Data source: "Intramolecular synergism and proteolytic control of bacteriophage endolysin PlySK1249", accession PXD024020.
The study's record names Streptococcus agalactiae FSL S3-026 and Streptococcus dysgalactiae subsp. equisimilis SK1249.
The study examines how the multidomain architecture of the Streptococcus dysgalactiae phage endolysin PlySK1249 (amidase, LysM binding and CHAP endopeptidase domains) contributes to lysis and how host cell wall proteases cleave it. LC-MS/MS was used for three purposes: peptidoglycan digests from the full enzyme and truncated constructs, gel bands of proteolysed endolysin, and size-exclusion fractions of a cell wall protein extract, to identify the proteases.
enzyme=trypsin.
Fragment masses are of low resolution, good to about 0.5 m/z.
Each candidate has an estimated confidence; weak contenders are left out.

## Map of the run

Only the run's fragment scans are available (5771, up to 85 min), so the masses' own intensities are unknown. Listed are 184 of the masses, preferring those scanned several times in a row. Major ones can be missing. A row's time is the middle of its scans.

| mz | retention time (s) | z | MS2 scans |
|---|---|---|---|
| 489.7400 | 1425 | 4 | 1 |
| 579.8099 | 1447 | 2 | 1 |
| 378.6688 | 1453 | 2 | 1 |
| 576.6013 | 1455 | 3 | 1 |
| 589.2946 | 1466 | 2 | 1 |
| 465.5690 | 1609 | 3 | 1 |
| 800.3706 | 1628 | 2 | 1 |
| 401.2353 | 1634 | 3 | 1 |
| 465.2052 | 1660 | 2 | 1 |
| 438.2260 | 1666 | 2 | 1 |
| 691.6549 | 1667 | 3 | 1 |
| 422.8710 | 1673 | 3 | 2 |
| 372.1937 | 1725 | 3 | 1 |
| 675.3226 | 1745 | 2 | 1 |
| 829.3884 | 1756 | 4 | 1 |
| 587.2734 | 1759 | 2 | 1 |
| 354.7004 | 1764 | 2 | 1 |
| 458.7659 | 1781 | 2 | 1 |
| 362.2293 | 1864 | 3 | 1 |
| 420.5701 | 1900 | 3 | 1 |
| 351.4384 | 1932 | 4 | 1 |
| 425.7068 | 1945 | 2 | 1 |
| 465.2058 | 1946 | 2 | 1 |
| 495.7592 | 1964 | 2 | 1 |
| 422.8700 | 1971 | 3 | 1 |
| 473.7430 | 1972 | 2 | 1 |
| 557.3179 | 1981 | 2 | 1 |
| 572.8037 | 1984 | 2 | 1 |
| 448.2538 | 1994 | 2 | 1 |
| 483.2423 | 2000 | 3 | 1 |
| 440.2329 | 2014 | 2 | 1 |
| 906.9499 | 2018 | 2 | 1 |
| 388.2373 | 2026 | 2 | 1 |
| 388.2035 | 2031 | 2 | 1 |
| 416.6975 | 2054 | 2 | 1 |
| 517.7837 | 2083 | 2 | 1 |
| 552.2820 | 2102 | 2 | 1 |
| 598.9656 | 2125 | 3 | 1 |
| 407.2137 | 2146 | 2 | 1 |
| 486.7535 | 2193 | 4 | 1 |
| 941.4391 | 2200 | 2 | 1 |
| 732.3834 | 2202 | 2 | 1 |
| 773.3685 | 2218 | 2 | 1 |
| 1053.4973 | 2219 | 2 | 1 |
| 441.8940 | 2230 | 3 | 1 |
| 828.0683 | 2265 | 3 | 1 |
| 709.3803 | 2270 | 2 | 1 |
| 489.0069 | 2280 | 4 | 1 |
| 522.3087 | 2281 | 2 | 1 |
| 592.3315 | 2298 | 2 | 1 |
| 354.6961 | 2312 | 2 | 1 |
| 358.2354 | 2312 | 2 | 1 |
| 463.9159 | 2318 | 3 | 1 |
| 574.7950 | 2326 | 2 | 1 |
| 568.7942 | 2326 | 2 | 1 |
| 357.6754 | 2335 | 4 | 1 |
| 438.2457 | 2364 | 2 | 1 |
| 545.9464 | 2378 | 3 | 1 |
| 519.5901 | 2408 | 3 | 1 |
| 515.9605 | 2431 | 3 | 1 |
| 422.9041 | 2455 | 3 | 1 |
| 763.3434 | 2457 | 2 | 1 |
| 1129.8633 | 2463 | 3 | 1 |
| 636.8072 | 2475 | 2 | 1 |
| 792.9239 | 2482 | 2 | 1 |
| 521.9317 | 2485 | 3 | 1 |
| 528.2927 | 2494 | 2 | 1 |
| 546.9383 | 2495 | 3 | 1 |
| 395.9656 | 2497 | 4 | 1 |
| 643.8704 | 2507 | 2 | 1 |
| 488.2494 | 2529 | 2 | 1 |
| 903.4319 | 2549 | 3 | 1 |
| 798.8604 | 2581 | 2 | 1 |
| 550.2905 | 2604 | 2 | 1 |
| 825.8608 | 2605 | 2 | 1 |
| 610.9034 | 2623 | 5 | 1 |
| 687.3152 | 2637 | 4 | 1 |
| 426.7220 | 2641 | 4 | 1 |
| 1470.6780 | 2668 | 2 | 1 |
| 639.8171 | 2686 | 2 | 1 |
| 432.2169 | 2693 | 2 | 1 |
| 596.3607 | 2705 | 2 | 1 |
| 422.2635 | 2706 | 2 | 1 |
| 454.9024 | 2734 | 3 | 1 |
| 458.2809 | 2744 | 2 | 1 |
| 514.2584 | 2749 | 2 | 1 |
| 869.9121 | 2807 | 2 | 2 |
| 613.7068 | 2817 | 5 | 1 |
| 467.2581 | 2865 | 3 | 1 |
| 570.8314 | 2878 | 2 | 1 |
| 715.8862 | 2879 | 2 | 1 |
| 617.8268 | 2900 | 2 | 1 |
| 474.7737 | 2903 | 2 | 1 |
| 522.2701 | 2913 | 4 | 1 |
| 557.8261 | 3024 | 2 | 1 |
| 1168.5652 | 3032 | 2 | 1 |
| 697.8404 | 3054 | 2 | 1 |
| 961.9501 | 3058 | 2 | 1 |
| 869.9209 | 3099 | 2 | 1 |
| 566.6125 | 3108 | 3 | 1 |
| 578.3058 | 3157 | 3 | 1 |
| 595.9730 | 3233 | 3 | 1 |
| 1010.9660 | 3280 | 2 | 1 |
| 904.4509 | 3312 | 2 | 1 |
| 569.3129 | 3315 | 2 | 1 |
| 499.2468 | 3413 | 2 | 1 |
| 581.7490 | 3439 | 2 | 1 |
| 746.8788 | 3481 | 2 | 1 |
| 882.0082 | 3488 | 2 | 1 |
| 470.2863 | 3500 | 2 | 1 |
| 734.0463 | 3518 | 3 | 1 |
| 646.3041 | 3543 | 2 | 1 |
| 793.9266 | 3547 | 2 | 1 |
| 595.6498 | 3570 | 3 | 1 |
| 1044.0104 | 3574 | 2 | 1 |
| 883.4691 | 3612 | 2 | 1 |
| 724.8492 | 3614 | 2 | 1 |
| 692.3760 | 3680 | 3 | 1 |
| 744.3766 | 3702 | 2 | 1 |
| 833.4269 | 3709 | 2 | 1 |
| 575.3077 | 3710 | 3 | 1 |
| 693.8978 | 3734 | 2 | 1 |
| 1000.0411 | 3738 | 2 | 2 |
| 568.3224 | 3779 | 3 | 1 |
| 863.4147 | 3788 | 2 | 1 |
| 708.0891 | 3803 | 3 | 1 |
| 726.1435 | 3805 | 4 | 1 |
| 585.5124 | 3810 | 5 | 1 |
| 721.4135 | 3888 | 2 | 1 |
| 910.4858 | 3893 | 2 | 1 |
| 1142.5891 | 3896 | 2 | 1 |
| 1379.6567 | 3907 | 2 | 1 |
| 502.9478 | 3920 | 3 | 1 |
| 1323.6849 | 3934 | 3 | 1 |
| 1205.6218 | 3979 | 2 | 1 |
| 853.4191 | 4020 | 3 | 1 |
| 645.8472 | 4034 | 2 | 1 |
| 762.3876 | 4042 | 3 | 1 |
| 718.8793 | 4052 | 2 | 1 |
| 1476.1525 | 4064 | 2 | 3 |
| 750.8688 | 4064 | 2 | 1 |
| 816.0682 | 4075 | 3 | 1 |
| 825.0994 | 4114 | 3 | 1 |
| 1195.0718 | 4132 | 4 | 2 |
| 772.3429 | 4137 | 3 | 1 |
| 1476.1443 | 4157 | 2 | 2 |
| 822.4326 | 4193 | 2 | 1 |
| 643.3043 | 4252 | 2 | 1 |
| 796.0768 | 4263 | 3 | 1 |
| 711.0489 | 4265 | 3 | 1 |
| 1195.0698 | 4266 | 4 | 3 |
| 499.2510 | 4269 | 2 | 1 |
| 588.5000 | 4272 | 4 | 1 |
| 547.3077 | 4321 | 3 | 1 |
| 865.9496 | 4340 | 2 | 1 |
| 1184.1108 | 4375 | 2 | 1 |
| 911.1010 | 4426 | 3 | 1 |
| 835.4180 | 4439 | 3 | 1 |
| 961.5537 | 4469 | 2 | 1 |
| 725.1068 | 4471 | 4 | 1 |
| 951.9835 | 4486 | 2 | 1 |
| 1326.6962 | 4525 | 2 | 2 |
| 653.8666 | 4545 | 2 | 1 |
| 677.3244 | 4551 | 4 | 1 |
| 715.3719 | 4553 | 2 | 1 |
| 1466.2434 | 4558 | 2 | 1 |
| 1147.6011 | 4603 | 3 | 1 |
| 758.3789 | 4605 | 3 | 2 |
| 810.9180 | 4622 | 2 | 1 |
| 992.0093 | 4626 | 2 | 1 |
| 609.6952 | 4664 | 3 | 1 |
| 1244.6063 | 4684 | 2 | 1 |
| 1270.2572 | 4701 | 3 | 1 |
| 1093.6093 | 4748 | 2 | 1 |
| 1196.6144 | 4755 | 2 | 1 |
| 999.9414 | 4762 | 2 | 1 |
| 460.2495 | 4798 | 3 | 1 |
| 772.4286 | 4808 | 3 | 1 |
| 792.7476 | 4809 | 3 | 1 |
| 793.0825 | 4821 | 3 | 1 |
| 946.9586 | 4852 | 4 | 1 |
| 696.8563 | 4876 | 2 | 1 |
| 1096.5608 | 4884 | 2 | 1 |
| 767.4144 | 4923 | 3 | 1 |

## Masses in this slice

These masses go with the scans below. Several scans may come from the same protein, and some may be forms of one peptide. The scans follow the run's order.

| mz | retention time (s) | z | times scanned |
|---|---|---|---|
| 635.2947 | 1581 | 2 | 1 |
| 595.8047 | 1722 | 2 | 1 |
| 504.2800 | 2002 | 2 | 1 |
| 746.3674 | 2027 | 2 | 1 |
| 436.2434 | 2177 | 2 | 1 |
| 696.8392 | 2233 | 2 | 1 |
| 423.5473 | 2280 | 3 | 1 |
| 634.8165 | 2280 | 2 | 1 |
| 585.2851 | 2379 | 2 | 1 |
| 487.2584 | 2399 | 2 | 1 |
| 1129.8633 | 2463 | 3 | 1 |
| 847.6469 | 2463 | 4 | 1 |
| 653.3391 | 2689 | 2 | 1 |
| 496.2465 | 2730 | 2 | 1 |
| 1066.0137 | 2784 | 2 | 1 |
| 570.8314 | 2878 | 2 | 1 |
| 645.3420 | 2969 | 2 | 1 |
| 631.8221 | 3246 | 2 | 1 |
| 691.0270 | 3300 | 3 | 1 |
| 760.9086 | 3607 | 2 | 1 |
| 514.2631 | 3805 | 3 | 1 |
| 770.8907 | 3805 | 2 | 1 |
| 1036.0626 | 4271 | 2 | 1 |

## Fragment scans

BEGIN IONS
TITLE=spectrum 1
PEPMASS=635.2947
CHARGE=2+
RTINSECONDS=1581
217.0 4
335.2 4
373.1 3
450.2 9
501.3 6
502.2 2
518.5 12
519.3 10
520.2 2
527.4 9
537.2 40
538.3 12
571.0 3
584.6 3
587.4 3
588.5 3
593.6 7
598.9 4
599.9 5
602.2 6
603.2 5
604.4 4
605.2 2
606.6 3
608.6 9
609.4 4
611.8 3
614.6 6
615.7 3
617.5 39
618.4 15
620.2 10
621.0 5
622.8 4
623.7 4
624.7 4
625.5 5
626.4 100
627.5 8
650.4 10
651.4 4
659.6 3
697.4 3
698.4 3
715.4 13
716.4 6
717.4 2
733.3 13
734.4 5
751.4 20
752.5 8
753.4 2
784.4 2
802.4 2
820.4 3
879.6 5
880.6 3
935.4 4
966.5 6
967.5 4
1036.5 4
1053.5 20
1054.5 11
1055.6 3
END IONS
Best match: TDSSQTISDTSK (confidence 0.99)
From: GBS Bsp-like repeat-containing protein (QP229_09800, A0AAW6XXK7)
Fragment ions: [(335.2, "y3"), (450.2, "y4"), (537.2, "y5"), (650.4, "y6"), (751.4, "y7"), (879.6, "y8"), (966.5, "y9"), (1053.5, "y10"), (527.4, "y10++"), (620.2, "b6"), (733.3, "b7"), (820.4, "b8"), (935.4, "b9"), (373.1, "b4-H2O"), (501.3, "b5-H2O"), (715.4, "b7-H2O"), (802.4, "b8-H2O"), (626.4, "precursor-H2O++"), (538.3, "y5 iso1"), (621.0, "b6 iso1"), (651.4, "y6 iso1"), (752.5, "y7 iso1"), (880.6, "y8 iso1"), (967.5, "y9 iso1"), (1054.5, "y10 iso1")]

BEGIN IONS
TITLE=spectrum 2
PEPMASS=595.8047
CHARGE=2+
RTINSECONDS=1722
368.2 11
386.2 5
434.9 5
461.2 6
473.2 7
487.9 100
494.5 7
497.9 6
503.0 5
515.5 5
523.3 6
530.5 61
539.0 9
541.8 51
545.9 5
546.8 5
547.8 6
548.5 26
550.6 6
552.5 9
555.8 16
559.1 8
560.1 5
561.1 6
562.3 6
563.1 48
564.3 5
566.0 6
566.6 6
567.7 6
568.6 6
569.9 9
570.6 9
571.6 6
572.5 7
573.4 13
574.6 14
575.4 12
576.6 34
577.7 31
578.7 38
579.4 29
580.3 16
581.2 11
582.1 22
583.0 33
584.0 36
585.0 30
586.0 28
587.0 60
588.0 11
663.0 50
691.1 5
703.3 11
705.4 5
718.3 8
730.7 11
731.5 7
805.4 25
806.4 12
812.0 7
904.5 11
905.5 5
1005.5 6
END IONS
Best match: NATVSGTVGQEK (confidence 0.99)
From: GBS Bsp-like repeat-containing protein (QP229_09800, A0AAW6XXK7)
Fragment ions: [(461.2, "y4"), (718.3, "y7"), (805.4, "y8"), (904.5, "y9"), (1005.5, "y10"), (539.0, "y11++"), (473.2, "b5"), (368.2, "b4-H2O"), (587.0, "precursor-H2O++"), (806.4, "y8 iso1"), (905.5, "y9 iso1")]

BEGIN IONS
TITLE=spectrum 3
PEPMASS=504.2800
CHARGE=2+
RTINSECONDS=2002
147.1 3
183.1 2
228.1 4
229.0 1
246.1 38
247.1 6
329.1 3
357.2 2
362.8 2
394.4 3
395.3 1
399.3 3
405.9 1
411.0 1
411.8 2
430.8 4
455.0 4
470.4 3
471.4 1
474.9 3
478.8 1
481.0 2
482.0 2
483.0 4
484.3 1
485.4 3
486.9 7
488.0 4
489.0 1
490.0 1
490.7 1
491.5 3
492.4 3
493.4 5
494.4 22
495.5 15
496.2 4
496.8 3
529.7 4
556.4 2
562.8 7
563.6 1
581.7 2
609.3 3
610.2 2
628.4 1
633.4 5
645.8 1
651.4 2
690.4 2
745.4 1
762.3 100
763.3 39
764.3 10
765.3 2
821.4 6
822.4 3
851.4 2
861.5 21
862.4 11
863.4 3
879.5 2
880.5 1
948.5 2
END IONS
Best match: RLEAYEVK (confidence 0.99)
From: GBS Bsp-like repeat-containing protein (QP229_09800, A0AAW6XXK7)
Fragment ions: [(147.1, "y1"), (246.1, "y2"), (609.3, "y5"), (399.3, "b3"), (470.4, "b4"), (633.4, "b5"), (762.3, "b6"), (861.5, "b7"), (228.1, "y2-H2O"), (471.4, "b4 iso1"), (763.3, "b6 iso1"), (862.4, "b7 iso1")]

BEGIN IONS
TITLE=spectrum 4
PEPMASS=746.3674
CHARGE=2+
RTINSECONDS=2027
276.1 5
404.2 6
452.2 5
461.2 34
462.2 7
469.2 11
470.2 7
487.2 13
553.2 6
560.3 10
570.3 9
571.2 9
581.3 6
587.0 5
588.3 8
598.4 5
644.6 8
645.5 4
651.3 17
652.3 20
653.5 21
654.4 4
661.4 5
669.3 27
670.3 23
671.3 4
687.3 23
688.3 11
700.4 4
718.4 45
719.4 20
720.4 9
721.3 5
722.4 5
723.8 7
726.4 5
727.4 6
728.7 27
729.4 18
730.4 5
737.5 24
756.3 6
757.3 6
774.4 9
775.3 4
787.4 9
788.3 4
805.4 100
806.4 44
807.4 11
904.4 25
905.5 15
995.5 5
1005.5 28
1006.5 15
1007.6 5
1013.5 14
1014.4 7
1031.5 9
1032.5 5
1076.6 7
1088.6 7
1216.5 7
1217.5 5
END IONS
Relative to scan 2, the neutral mass is about 301.13 Da heavier. Shared peaks include that scan's y4, y7, y8, y9 and y10. Moved by the same mass: that scan's b5 to 774.4 (b8 here).
Best match: SVDNATVSGTVGQEK (confidence 0.99)
From: GBS Bsp-like repeat-containing protein (QP229_09800, A0AAW6XXK7)
Fragment ions: [(276.1, "y2"), (404.2, "y3"), (461.2, "y4"), (560.3, "y5"), (661.4, "y6"), (718.4, "y7"), (805.4, "y8"), (904.4, "y9"), (1005.5, "y10"), (1076.6, "y11"), (653.5, "y13++"), (487.2, "b5"), (588.3, "b6"), (687.3, "b7"), (774.4, "b8"), (1031.5, "b11"), (1088.6, "b12"), (1216.5, "b13"), (700.4, "y7-H2O"), (787.4, "y8-H2O"), (469.2, "b5-H2O"), (570.3, "b6-H2O"), (669.3, "b7-H2O"), (756.3, "b8-H2O"), (757.3, "b8-NH3"), (1013.5, "b11-H2O"), (737.5, "precursor-H2O++"), (462.2, "y4 iso1"), (688.3, "b7 iso1"), (719.4, "y7 iso1"), (775.3, "b8 iso1"), (806.4, "y8 iso1"), (905.5, "y9 iso1"), (1006.5, "y10 iso1"), (1032.5, "b11 iso1"), (1217.5, "b13 iso1")]

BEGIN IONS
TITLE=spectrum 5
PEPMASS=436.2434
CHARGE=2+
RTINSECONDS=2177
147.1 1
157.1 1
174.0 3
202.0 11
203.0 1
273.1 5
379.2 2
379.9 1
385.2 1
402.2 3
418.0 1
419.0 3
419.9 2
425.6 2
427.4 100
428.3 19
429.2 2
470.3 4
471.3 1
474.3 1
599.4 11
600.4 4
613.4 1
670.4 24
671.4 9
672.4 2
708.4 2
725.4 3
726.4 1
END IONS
Best match: NSAEPLIK (confidence 0.90)
From: GBS Bsp-like repeat-containing protein (QP229_09800, A0AAW6XXK7)
Fragment ions: [(147.1, "y1"), (470.3, "y4"), (599.4, "y5"), (670.4, "y6"), (202.0, "b2"), (273.1, "b3"), (402.2, "b4"), (725.4, "b7"), (708.4, "b7-NH3"), (174.0, "a2"), (427.4, "precursor-H2O++"), (471.3, "y4 iso1"), (600.4, "y5 iso1"), (671.4, "y6 iso1"), (726.4, "b7 iso1")]

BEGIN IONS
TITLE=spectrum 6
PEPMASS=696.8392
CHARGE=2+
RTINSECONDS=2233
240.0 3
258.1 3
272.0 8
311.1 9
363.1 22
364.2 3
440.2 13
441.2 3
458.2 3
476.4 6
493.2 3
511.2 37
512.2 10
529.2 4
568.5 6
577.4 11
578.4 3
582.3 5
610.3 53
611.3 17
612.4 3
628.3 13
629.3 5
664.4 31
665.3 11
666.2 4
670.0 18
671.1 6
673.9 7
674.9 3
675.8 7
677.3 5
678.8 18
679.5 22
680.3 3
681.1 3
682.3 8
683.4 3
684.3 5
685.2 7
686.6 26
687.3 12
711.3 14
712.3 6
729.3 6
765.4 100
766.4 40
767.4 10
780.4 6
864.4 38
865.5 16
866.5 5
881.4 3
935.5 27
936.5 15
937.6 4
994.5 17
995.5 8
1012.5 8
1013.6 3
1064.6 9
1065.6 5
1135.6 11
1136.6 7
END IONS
Best match: EQAEAVTSTISEK (confidence 0.90)
From: GBS Bsp-like repeat-containing protein (QP229_09800, A0AAW6XXK7)
Fragment ions: [(363.1, "y3"), (476.4, "y4"), (577.4, "y5"), (664.4, "y6"), (765.4, "y7"), (864.4, "y8"), (935.5, "y9"), (1064.6, "y10"), (1135.6, "y11"), (258.1, "b2"), (529.2, "b5"), (628.3, "b6"), (729.3, "b7"), (240.0, "b2-H2O"), (311.1, "b3-H2O"), (440.2, "b4-H2O"), (511.2, "b5-H2O"), (610.3, "b6-H2O"), (711.3, "b7-H2O"), (1012.5, "b10-H2O"), (364.2, "y3 iso1"), (578.4, "y5 iso1"), (629.3, "b6 iso1"), (665.3, "y6 iso1"), (766.4, "y7 iso1"), (865.5, "y8 iso1"), (936.5, "y9 iso1"), (1065.6, "y10 iso1"), (1136.6, "y11 iso1")]

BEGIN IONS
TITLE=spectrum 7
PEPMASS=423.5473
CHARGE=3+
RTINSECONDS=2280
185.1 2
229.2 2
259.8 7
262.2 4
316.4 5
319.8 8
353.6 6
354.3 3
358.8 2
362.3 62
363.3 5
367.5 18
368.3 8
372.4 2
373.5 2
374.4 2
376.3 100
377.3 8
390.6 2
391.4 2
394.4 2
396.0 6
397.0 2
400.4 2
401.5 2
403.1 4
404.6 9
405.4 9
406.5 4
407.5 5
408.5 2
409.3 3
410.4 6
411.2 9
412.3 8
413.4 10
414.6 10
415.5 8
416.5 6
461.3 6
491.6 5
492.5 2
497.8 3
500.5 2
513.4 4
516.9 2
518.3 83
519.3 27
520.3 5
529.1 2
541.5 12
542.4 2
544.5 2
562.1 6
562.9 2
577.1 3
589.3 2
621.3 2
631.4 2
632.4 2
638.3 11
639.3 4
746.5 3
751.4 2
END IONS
Best match: SAHVQDIGWQK (confidence 0.85)
From: GBS Bsp-like repeat-containing protein (QP229_09800, A0AAW6XXK7)
Fragment ions: [(461.3, "y3"), (518.3, "y4"), (631.4, "y5"), (316.4, "y5++"), (746.5, "y6"), (262.2, "b5++"), (638.3, "b6"), (319.8, "b6++"), (751.4, "b7"), (376.3, "b7++"), (404.6, "b8++"), (497.8, "b9++"), (519.3, "y4 iso1"), (639.3, "b6 iso1")]

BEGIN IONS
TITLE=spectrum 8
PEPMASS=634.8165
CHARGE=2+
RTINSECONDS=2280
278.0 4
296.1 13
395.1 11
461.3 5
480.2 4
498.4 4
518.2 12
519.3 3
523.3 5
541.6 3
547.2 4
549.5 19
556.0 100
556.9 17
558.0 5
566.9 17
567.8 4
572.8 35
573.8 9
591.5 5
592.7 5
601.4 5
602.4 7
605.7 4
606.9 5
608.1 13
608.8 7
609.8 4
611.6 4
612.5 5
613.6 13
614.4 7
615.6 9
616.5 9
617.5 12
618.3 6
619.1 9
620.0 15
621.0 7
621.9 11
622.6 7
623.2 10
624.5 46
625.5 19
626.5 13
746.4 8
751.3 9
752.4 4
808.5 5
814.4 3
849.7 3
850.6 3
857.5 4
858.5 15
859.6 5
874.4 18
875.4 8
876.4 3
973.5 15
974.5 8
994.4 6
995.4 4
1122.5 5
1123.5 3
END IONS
The same neutral mass as scan 7, at another charge and at about the same time. Recurring here: scan 7's b7, y3, y4 and y6.
Best match: SAHVQDIGWQK (confidence 0.90)
From: GBS Bsp-like repeat-containing protein (QP229_09800, A0AAW6XXK7)
Fragment ions: [(461.3, "y3"), (518.2, "y4"), (746.4, "y6"), (874.4, "y7"), (973.5, "y8"), (556.0, "y9++"), (296.1, "b3"), (395.1, "b4"), (523.3, "b5"), (751.3, "b7"), (808.5, "b8"), (994.4, "b9"), (1122.5, "b10"), (857.5, "y7-NH3"), (278.0, "b3-H2O"), (519.3, "y4 iso1"), (752.4, "b7 iso1"), (875.4, "y7 iso1"), (974.5, "y8 iso1"), (995.4, "b9 iso1"), (1123.5, "b10 iso1")]

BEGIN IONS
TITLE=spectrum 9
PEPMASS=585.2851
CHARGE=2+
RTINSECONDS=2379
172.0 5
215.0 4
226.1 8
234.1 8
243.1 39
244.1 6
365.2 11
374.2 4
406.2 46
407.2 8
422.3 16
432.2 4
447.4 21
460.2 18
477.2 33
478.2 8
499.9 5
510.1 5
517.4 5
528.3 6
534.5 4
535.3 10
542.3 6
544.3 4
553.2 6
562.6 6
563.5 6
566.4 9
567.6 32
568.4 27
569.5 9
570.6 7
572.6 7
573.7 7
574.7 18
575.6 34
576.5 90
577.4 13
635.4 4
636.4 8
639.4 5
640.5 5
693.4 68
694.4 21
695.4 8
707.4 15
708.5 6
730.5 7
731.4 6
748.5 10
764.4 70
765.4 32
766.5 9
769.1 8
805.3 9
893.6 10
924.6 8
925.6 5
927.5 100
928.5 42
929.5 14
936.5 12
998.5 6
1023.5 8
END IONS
Best match: NGAYAGTLGMSK (confidence 0.99)
From: GBS Bsp-like repeat-containing protein (QP229_09800, A0AAW6XXK7)
Fragment ions: [(234.1, "y2"), (365.2, "y3"), (422.3, "y4"), (535.3, "y5"), (636.4, "y6"), (693.4, "y7"), (764.4, "y8"), (927.5, "y9"), (998.5, "y10"), (499.9, "y10++"), (528.3, "y11++"), (172.0, "b2"), (243.1, "b3"), (406.2, "b4"), (477.2, "b5"), (635.4, "b7"), (748.5, "b8"), (805.3, "b9"), (936.5, "b10"), (1023.5, "b11"), (226.1, "b3-NH3"), (460.2, "b5-NH3"), (730.5, "b8-H2O"), (576.5, "precursor-H2O++"), (407.2, "b4 iso1"), (478.2, "b5 iso1"), (694.4, "y7 iso1"), (765.4, "y8 iso1"), (928.5, "y9 iso1")]

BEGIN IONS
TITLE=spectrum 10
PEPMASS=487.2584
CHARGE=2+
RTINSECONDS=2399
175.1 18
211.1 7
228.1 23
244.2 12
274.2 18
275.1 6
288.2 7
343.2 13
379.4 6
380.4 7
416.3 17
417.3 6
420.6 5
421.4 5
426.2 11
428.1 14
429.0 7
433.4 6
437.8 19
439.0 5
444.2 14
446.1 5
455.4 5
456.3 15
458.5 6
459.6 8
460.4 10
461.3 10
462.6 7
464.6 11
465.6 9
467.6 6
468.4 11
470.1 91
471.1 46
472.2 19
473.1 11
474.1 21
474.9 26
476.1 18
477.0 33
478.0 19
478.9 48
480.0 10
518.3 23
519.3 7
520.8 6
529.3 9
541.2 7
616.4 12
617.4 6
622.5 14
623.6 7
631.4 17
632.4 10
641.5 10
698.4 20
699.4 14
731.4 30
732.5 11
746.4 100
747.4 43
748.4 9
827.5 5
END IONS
Relative to scan 8, the neutral mass is about 295.12 Da lighter. Shared peaks include that scan's y4 and y6. Moved by the same mass: scan 8's b5 to 228.1 (b2 here), b7 to 456.3 (b4 here), b10 to 827.5 (b7 here).
Best match: VQDIGWQK (confidence 0.99)
From: GBS Bsp-like repeat-containing protein (QP229_09800, A0AAW6XXK7)
Fragment ions: [(275.1, "y2"), (518.3, "y4"), (631.4, "y5"), (746.4, "y6"), (437.8, "y7++"), (228.1, "b2"), (343.2, "b3"), (456.3, "b4"), (827.5, "b7"), (444.2, "y3-NH3"), (211.1, "b2-NH3"), (519.3, "y4 iso1"), (747.4, "y6 iso1")]

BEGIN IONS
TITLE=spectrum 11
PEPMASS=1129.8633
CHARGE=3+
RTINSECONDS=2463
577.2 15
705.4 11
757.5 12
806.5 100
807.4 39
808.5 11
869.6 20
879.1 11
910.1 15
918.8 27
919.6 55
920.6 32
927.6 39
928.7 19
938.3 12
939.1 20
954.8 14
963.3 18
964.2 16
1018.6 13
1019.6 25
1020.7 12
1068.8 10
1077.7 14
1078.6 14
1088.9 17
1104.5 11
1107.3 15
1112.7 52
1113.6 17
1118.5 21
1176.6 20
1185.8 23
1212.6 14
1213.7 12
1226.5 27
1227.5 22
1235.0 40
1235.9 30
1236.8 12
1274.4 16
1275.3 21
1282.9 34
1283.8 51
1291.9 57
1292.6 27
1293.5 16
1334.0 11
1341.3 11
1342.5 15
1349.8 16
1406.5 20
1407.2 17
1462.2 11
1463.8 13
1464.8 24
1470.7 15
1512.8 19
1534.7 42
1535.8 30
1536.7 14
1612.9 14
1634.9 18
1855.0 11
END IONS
Best match: ASTAEHSANQTNSNVNQVANDSEVITQQNSTK (confidence 0.90)
From: GBS Bsp-like repeat-containing protein (QP229_09800, A0AAW6XXK7)
Fragment ions: [(577.2, "y5"), (705.4, "y6"), (806.5, "y7"), (919.6, "y8"), (1018.6, "y9"), (1349.8, "y12"), (1463.8, "y13"), (1534.7, "y14"), (1088.9, "y20++"), (1464.8, "y27++"), (1212.6, "b12"), (1512.8, "b15"), (927.6, "b18++"), (963.3, "b19++"), (1077.7, "b21++"), (1185.8, "b23++"), (1291.9, "b25++"), (1342.5, "b26++"), (1406.5, "b27++"), (1470.7, "b28++"), (1176.6, "b23-H2O++"), (1282.9, "b25-H2O++"), (1235.0, "b24++ or y11"), (807.4, "y7 iso1"), (920.6, "y8 iso1"), (1213.7, "b12 iso1"), (1535.8, "y14 iso1")]

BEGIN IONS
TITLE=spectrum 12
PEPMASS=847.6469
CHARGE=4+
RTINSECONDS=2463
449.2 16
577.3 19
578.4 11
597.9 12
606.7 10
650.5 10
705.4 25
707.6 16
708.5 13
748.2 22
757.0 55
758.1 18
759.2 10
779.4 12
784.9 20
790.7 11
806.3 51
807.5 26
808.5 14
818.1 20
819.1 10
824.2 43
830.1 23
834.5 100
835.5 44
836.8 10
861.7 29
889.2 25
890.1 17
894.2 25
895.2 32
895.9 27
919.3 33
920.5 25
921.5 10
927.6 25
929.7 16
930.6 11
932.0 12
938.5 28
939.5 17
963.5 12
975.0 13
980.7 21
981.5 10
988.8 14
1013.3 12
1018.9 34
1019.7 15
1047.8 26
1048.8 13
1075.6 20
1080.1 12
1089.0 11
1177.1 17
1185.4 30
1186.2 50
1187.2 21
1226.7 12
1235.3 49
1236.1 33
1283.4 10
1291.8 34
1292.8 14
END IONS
Same neutral mass as scan 11, in a different charge state and at about the same time. Shared peaks include that scan's b18++, b23++, b25++, y5, y6, y7 and y8.
Best match: ASTAEHSANQTNSNVNQVANDSEVITQQNSTK (confidence 0.90)
From: GBS Bsp-like repeat-containing protein (QP229_09800, A0AAW6XXK7)
Fragment ions: [(449.2, "y4"), (577.3, "y5"), (705.4, "y6"), (806.3, "y7"), (919.3, "y8"), (938.5, "y17++"), (606.7, "b12++"), (650.5, "b13++"), (707.6, "b14++"), (757.0, "b15++"), (927.6, "b18++"), (1185.4, "b23++"), (1235.3, "b24++"), (1291.8, "b25++"), (807.5, "y7 iso1")]

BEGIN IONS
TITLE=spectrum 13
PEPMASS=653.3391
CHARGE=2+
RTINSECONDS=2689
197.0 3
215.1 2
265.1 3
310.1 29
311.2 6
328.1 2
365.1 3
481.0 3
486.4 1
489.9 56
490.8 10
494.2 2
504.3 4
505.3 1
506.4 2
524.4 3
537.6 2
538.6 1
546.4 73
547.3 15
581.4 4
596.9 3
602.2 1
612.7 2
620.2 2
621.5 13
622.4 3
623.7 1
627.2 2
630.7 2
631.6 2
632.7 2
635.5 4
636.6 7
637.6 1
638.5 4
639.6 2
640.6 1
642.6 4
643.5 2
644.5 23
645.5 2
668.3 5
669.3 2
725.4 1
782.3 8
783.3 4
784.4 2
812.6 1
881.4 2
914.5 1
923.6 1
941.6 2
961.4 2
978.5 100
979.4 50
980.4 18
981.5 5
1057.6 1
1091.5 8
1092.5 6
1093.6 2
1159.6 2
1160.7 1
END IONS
Best match: LTLPVNSSEAM(+15.99)K (confidence 0.99)
From: GBS Bsp-like repeat-containing protein (QP229_09800, A0AAW6XXK7)
Fragment ions: [(365.1, "y3"), (494.2, "y4"), (581.4, "y5"), (668.3, "y6"), (782.3, "y7"), (881.4, "y8"), (978.5, "y9"), (489.9, "y9++"), (1091.5, "y10"), (546.4, "y10++"), (596.9, "y11++"), (524.4, "b5"), (638.5, "b6"), (725.4, "b7"), (961.4, "y9-NH3"), (197.0, "b2-H2O"), (310.1, "b3-H2O"), (621.5, "b6-NH3"), (644.5, "precursor-H2O++"), (622.4, "b6-NH3 iso1"), (639.6, "b6 iso1"), (669.3, "y6 iso1"), (783.3, "y7 iso1"), (979.4, "y9 iso1"), (1092.5, "y10 iso1")]

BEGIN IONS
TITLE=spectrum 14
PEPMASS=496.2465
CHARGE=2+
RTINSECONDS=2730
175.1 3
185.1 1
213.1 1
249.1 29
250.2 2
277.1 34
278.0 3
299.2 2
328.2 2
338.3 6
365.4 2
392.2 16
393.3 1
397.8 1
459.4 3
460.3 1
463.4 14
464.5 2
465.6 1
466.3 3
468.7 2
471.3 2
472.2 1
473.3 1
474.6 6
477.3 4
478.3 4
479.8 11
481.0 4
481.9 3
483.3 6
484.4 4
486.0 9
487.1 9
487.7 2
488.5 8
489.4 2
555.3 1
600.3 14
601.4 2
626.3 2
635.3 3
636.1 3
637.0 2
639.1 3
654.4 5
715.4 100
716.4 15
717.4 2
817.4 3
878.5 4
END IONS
Best match: LYDVYYR (confidence 0.99)
From: GBS Bsp-like repeat-containing protein (QP229_09800, A0AAW6XXK7)
Fragment ions: [(175.1, "y1"), (338.3, "y2"), (600.3, "y4"), (715.4, "y5"), (878.5, "y6"), (277.1, "b2"), (392.2, "b3"), (654.4, "b5"), (817.4, "b6"), (483.3, "y3-H2O"), (249.1, "a2"), (463.4, "a4"), (393.3, "b3 iso1"), (601.4, "y4 iso1"), (716.4, "y5 iso1")]

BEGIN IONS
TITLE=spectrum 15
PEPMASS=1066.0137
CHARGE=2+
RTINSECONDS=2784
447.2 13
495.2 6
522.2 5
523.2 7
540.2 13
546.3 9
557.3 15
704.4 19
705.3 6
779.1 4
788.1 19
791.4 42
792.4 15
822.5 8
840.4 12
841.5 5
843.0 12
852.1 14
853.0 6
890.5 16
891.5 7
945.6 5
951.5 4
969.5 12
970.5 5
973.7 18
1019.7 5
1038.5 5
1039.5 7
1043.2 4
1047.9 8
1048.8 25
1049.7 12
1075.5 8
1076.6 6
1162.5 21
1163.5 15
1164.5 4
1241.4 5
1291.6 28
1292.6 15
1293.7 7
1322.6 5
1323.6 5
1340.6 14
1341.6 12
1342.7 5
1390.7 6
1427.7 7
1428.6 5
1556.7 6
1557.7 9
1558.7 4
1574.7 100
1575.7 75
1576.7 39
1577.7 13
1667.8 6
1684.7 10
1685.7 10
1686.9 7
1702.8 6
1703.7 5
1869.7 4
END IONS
Best match: GQGWQPSVESGQVSGTVGQSR (confidence 0.99)
From: GBS Bsp-like repeat-containing protein (QP229_09800, A0AAW6XXK7)
Fragment ions: [(447.2, "y4"), (546.3, "y5"), (704.4, "y7"), (791.4, "y8"), (890.5, "y9"), (1075.5, "y11"), (1162.5, "y12"), (1291.6, "y13"), (1390.7, "y14"), (1574.7, "y16"), (788.1, "y16++"), (1702.8, "y17"), (852.1, "y17++"), (973.7, "y19++"), (557.3, "b5"), (840.4, "b8"), (969.5, "b9"), (1340.6, "b13"), (1427.7, "b14"), (1684.7, "b17"), (1556.7, "y16-H2O"), (843.0, "y17-H2O++"), (540.2, "b5-NH3"), (822.5, "b8-H2O"), (951.5, "b9-H2O"), (1038.5, "b10-H2O"), (1039.5, "b10-NH3"), (1322.6, "b13-H2O"), (1323.6, "b13-NH3"), (1667.8, "b17-NH3"), (1557.7, "y16-NH3 or a16"), (705.3, "y7 iso1"), (792.4, "y8 iso1"), (841.5, "b8 iso1"), (891.5, "y9 iso1"), (970.5, "b9 iso1"), (1076.6, "y11 iso1"), (1163.5, "y12 iso1"), (1292.6, "y13 iso1"), (1341.6, "b13 iso1"), (1428.6, "b14 iso1"), (1575.7, "y16 iso1"), (1685.7, "b17 iso1"), (1703.7, "y17 iso1")]

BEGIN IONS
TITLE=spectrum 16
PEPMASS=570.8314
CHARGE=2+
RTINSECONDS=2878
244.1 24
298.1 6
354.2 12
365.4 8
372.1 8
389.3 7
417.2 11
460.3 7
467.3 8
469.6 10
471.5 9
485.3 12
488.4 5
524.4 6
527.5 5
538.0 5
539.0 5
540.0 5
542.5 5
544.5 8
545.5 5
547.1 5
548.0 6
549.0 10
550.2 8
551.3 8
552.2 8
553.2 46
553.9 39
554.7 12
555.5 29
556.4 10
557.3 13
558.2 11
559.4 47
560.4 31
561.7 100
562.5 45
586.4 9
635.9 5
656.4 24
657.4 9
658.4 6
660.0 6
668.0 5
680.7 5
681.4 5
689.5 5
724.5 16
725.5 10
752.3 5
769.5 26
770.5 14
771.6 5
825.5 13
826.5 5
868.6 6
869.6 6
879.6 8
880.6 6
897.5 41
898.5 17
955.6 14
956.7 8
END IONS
Best match: GQSVLTPTIPK (confidence 0.90)
From: GBS Bsp-like repeat-containing protein (QP229_09800, A0AAW6XXK7)
Fragment ions: [(244.1, "y2"), (555.5, "y5"), (656.4, "y6"), (769.5, "y7"), (868.6, "y8"), (955.6, "y9"), (542.5, "y10++"), (372.1, "b4"), (485.3, "b5"), (586.4, "b6"), (897.5, "b9"), (354.2, "b4-H2O"), (467.3, "b5-H2O"), (561.7, "precursor-H2O++"), (556.4, "y5 iso1"), (657.4, "y6 iso1"), (770.5, "y7 iso1"), (898.5, "b9 iso1"), (956.7, "y9 iso1")]

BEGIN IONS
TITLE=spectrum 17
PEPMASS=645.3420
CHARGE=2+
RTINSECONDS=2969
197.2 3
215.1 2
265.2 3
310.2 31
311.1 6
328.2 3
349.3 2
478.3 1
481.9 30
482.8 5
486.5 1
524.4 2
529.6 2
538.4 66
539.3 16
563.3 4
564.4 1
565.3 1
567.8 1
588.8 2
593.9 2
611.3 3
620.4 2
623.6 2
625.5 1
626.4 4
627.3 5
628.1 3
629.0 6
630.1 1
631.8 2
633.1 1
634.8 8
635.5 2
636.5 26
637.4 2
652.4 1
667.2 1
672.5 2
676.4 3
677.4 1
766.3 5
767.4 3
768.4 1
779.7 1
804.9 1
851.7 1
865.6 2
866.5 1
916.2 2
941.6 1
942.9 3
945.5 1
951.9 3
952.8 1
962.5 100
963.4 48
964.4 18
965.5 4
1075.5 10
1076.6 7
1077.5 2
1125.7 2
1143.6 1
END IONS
Relative to scan 13, the neutral mass is about 15.99 Da lighter. The peaks in common include scan 13's b5. Shifted by that mass, divided by the ion's charge: scan 13's y7 to 766.3, y8 to 865.6, y9 to 962.5, y9++ to 481.9, y10 to 1075.5.
Best match: LTLPVNSSEAMK (confidence 0.99)
From: GBS Bsp-like repeat-containing protein (QP229_09800, A0AAW6XXK7)
Fragment ions: [(766.3, "y7"), (865.6, "y8"), (962.5, "y9"), (481.9, "y9++"), (1075.5, "y10"), (538.4, "y10++"), (328.2, "b3"), (524.4, "b5"), (197.2, "b2-H2O"), (310.2, "b3-H2O"), (636.5, "precursor-H2O++"), (767.4, "y7 iso1"), (866.5, "y8 iso1"), (963.4, "y9 iso1"), (1076.6, "y10 iso1")]

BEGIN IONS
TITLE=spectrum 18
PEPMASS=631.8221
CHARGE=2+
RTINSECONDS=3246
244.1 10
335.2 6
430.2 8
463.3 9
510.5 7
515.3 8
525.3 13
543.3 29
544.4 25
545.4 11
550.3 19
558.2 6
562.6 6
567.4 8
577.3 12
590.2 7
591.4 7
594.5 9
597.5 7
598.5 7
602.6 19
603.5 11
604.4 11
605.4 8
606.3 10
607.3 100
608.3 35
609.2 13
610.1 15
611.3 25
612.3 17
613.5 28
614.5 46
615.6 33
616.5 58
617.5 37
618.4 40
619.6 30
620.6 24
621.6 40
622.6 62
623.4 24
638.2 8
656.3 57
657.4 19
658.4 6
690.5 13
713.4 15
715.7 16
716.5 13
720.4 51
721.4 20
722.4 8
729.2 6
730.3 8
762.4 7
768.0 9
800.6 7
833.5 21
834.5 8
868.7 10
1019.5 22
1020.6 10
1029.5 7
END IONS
Best match: GWGEILGSQTSK (confidence 0.99)
From: GBS Bsp-like repeat-containing protein (QP229_09800, A0AAW6XXK7)
Fragment ions: [(335.2, "y3"), (463.3, "y4"), (550.3, "y5"), (607.3, "y6"), (720.4, "y7"), (833.5, "y8"), (1019.5, "y10"), (510.5, "y10++"), (244.1, "b2"), (430.2, "b4"), (543.3, "b5"), (656.3, "b6"), (713.4, "b7"), (1029.5, "b10"), (590.2, "y6-NH3"), (525.3, "b5-H2O"), (638.2, "b6-H2O"), (515.3, "a5"), (622.6, "precursor-H2O++"), (608.3, "y6 iso1"), (657.4, "b6 iso1"), (721.4, "y7 iso1"), (834.5, "y8 iso1"), (1020.6, "y10 iso1")]

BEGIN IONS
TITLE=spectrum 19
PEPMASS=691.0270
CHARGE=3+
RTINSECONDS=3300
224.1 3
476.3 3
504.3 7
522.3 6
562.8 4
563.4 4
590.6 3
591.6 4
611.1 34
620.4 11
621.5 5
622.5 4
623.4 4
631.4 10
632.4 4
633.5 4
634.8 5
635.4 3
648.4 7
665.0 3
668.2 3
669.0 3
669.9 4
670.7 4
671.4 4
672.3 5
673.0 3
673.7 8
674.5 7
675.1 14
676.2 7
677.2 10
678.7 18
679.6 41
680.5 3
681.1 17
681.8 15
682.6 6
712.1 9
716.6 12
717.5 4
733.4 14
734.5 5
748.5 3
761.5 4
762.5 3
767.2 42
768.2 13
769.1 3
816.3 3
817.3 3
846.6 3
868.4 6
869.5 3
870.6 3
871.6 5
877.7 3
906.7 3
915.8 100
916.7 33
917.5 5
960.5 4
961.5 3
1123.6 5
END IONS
Best match: QLPTVTYSAHVQDIGWQK (confidence 0.90)
From: GBS Bsp-like repeat-containing protein (QP229_09800, A0AAW6XXK7)
Fragment ions: [(631.4, "y5"), (634.8, "y11++"), (716.6, "y12++"), (767.2, "y13++"), (915.8, "y16++"), (611.1, "y16+++"), (522.3, "b5-NH3"), (712.1, "b13-H2O++"), (632.4, "y5 iso1")]

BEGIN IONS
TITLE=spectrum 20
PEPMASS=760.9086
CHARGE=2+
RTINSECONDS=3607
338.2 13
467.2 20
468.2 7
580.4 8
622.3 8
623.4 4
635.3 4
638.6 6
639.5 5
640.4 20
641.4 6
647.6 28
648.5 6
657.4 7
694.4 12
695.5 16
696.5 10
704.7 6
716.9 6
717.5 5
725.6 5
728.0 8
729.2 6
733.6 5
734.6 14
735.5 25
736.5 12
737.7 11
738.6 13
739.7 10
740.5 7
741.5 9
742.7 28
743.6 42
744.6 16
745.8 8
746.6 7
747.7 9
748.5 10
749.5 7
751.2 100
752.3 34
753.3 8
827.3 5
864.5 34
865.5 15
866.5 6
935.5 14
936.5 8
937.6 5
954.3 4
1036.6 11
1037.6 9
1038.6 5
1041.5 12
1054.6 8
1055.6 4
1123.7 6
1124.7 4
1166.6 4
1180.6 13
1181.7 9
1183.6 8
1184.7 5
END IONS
Best match: LNLGSTALGNIEYR (confidence 0.99)
From: GBS Bsp-like repeat-containing protein (QP229_09800, A0AAW6XXK7)
Fragment ions: [(338.2, "y2"), (580.4, "y4"), (694.4, "y5"), (751.2, "y6"), (864.5, "y7"), (935.5, "y8"), (1036.6, "y9"), (1123.7, "y10"), (1180.6, "y11"), (647.6, "y12++"), (657.4, "b7"), (1054.6, "b11"), (1183.6, "b12"), (695.5, "y13-H2O++"), (640.4, "b7-NH3"), (1166.6, "b12-NH3"), (467.2, "y3 or b5-H2O"), (641.4, "b7-NH3 iso1"), (865.5, "y7 iso1"), (936.5, "y8 iso1"), (1055.6, "b11 iso1"), (1124.7, "y10 iso1"), (1181.7, "y11 iso1"), (1184.7, "b12 iso1")]

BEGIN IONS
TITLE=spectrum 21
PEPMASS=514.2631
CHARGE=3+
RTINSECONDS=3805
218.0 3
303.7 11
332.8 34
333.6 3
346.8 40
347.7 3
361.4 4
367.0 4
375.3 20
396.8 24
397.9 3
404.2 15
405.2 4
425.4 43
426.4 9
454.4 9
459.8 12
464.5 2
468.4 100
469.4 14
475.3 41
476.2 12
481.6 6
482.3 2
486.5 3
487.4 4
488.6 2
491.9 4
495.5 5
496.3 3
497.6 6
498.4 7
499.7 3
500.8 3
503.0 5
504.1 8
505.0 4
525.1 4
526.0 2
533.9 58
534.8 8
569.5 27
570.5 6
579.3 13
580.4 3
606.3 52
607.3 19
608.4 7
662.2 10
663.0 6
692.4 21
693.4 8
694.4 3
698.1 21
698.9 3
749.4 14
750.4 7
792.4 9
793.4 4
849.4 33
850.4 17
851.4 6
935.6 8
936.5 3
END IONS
Best match: VHVQDIGWMAWAK (confidence 0.99)
From: GBS Bsp-like repeat-containing protein (QP229_09800, A0AAW6XXK7)
Fragment ions: [(404.2, "y3"), (475.3, "y4"), (606.3, "y5"), (303.7, "y5++"), (792.4, "y6"), (396.8, "y6++"), (849.4, "y7"), (425.4, "y7++"), (579.3, "b5"), (692.4, "b6"), (346.8, "b6++"), (749.4, "b7"), (375.3, "b7++"), (935.6, "b8"), (468.4, "b8++"), (533.9, "b9++"), (569.5, "b10++"), (662.2, "b11++"), (698.1, "b12++"), (405.2, "y3 iso1"), (476.2, "y4 iso1"), (580.4, "b5 iso1"), (607.3, "y5 iso1"), (693.4, "b6 iso1"), (750.4, "b7 iso1"), (793.4, "y6 iso1"), (850.4, "y7 iso1"), (936.5, "b8 iso1")]

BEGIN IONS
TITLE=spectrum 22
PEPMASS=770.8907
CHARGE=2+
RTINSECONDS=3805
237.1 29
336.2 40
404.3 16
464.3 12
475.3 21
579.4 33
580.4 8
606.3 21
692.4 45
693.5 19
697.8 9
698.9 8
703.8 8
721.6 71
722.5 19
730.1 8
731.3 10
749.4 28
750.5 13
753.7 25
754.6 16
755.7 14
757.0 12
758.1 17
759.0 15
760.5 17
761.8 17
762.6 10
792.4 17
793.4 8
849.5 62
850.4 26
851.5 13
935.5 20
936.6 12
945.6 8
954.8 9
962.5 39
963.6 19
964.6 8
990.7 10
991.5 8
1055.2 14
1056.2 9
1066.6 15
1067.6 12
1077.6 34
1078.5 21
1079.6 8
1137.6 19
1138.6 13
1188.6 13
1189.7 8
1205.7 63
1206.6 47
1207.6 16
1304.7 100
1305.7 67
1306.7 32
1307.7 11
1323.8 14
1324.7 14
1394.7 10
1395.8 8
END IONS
Same neutral mass as scan 21, at another charge and at about the same time. Recurring here: that scan's b7, b8, b12++, y3, y4, y5, y6 and y7.
Best match: VHVQDIGWMAWAK (confidence 0.99)
From: GBS Bsp-like repeat-containing protein (QP229_09800, A0AAW6XXK7)
Fragment ions: [(404.3, "y3"), (475.3, "y4"), (606.3, "y5"), (792.4, "y6"), (849.5, "y7"), (962.5, "y8"), (1077.6, "y9"), (1205.7, "y10"), (1304.7, "y11"), (721.6, "y12++"), (237.1, "b2"), (336.2, "b3"), (464.3, "b4"), (579.4, "b5"), (692.4, "b6"), (749.4, "b7"), (935.5, "b8"), (1066.6, "b9"), (1137.6, "b10"), (1323.8, "b11"), (1394.7, "b12"), (697.8, "b12++"), (945.6, "y8-NH3"), (761.8, "precursor-H2O++"), (580.4, "b5 iso1"), (693.5, "b6 iso1"), (750.5, "b7 iso1"), (793.4, "y6 iso1"), (850.4, "y7 iso1"), (936.6, "b8 iso1"), (963.6, "y8 iso1"), (1067.6, "b9 iso1"), (1078.5, "y9 iso1"), (1138.6, "b10 iso1"), (1206.6, "y10 iso1"), (1305.7, "y11 iso1"), (1395.8, "b12 iso1")]

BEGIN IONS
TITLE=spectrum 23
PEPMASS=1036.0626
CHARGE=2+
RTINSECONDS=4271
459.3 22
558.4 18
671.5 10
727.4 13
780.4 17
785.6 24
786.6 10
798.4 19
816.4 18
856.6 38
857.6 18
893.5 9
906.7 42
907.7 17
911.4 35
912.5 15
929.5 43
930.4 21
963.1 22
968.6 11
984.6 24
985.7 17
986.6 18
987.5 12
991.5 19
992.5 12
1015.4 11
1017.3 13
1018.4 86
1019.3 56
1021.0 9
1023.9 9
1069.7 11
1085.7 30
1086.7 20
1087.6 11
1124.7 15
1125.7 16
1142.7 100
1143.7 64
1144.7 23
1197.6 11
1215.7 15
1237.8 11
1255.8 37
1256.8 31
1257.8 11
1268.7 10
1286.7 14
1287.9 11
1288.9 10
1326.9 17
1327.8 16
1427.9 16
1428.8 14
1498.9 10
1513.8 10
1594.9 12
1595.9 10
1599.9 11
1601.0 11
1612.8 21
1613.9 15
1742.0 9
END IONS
Best match: EWGVTATALGTQANLVQALK (confidence 0.99)
From: GBS Bsp-like repeat-containing protein (QP229_09800, A0AAW6XXK7)
Fragment ions: [(459.3, "y4"), (558.4, "y5"), (671.5, "y6"), (785.6, "y7"), (856.6, "y8"), (984.6, "y9"), (1085.7, "y10"), (1142.7, "y11"), (1255.8, "y12"), (1326.9, "y13"), (1427.9, "y14"), (1498.9, "y15"), (1599.9, "y16"), (816.4, "b8"), (929.5, "b9"), (986.6, "b10"), (1215.7, "b12"), (1286.7, "b13"), (1513.8, "b15"), (1612.8, "b16"), (1124.7, "y11-H2O"), (1125.7, "y11-NH3"), (727.4, "b7-H2O"), (798.4, "b8-H2O"), (911.4, "b9-H2O"), (1069.7, "b11-H2O"), (1197.6, "b12-H2O"), (1268.7, "b13-H2O"), (1594.9, "b16-H2O"), (786.6, "y7 iso1"), (857.6, "y8 iso1"), (912.5, "b9-H2O iso1"), (930.4, "b9 iso1"), (985.7, "y9 iso1"), (987.5, "b10 iso1"), (1086.7, "y10 iso1"), (1143.7, "y11 iso1"), (1256.8, "y12 iso1"), (1287.9, "b13 iso1"), (1327.8, "y13 iso1"), (1428.8, "y14 iso1"), (1601.0, "y16 iso1"), (1613.9, "b16 iso1")]

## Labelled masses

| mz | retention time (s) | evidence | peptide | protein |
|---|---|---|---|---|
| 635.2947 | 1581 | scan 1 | TDSSQTISDTSK | GBS Bsp-like repeat-containing protein (A0AAW6XXK7) |
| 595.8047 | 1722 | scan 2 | NATVSGTVGQEK | GBS Bsp-like repeat-containing protein (A0AAW6XXK7) |
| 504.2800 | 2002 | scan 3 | RLEAYEVK | GBS Bsp-like repeat-containing protein (A0AAW6XXK7) |
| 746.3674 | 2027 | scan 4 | SVDNATVSGTVGQEK | GBS Bsp-like repeat-containing protein (A0AAW6XXK7) |
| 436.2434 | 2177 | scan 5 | NSAEPLIK | GBS Bsp-like repeat-containing protein (A0AAW6XXK7) |
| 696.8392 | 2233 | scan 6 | EQAEAVTSTISEK | GBS Bsp-like repeat-containing protein (A0AAW6XXK7) |
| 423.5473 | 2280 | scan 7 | SAHVQDIGWQK | GBS Bsp-like repeat-containing protein (A0AAW6XXK7) |
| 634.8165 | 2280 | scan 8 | SAHVQDIGWQK | GBS Bsp-like repeat-containing protein (A0AAW6XXK7) |
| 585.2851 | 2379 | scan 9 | NGAYAGTLGMSK | GBS Bsp-like repeat-containing protein (A0AAW6XXK7) |
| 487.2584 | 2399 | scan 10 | VQDIGWQK | GBS Bsp-like repeat-containing protein (A0AAW6XXK7) |
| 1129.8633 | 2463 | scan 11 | ASTAEHSANQTNSNVNQVANDSEVITQQNSTK | GBS Bsp-like repeat-containing protein (A0AAW6XXK7) |
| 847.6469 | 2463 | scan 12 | ASTAEHSANQTNSNVNQVANDSEVITQQNSTK | GBS Bsp-like repeat-containing protein (A0AAW6XXK7) |
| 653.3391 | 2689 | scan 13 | LTLPVNSSEAM(+15.99)K | GBS Bsp-like repeat-containing protein (A0AAW6XXK7) |
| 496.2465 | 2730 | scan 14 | LYDVYYR | GBS Bsp-like repeat-containing protein (A0AAW6XXK7) |
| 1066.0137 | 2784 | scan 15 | GQGWQPSVESGQVSGTVGQSR | GBS Bsp-like repeat-containing protein (A0AAW6XXK7) |
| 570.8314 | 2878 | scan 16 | GQSVLTPTIPK | GBS Bsp-like repeat-containing protein (A0AAW6XXK7) |
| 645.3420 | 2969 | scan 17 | LTLPVNSSEAMK | GBS Bsp-like repeat-containing protein (A0AAW6XXK7) |
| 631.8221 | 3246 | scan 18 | GWGEILGSQTSK | GBS Bsp-like repeat-containing protein (A0AAW6XXK7) |
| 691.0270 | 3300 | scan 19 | QLPTVTYSAHVQDIGWQK | GBS Bsp-like repeat-containing protein (A0AAW6XXK7) |
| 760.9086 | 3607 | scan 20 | LNLGSTALGNIEYR | GBS Bsp-like repeat-containing protein (A0AAW6XXK7) |
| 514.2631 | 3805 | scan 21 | VHVQDIGWMAWAK | GBS Bsp-like repeat-containing protein (A0AAW6XXK7) |
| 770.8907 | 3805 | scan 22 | VHVQDIGWMAWAK | GBS Bsp-like repeat-containing protein (A0AAW6XXK7) |
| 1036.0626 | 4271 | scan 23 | EWGVTATALGTQANLVQALK | GBS Bsp-like repeat-containing protein (A0AAW6XXK7) |

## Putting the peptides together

- Scans 1, 2, 3, 4, 5, 6, 7, 8, 9, 10, 11, 12, 13, 14, 15, 16, 17, 18, 19, 20, 21, 22 and 23: 19 peptides of GBS Bsp-like repeat-containing protein (QP229_09800, A0AAW6XXK7). These scans cover residues 38-82, 114-178, 205-225, 241-280, 285-295, 356-367, 486-499 and 760-779 of its 854 residues.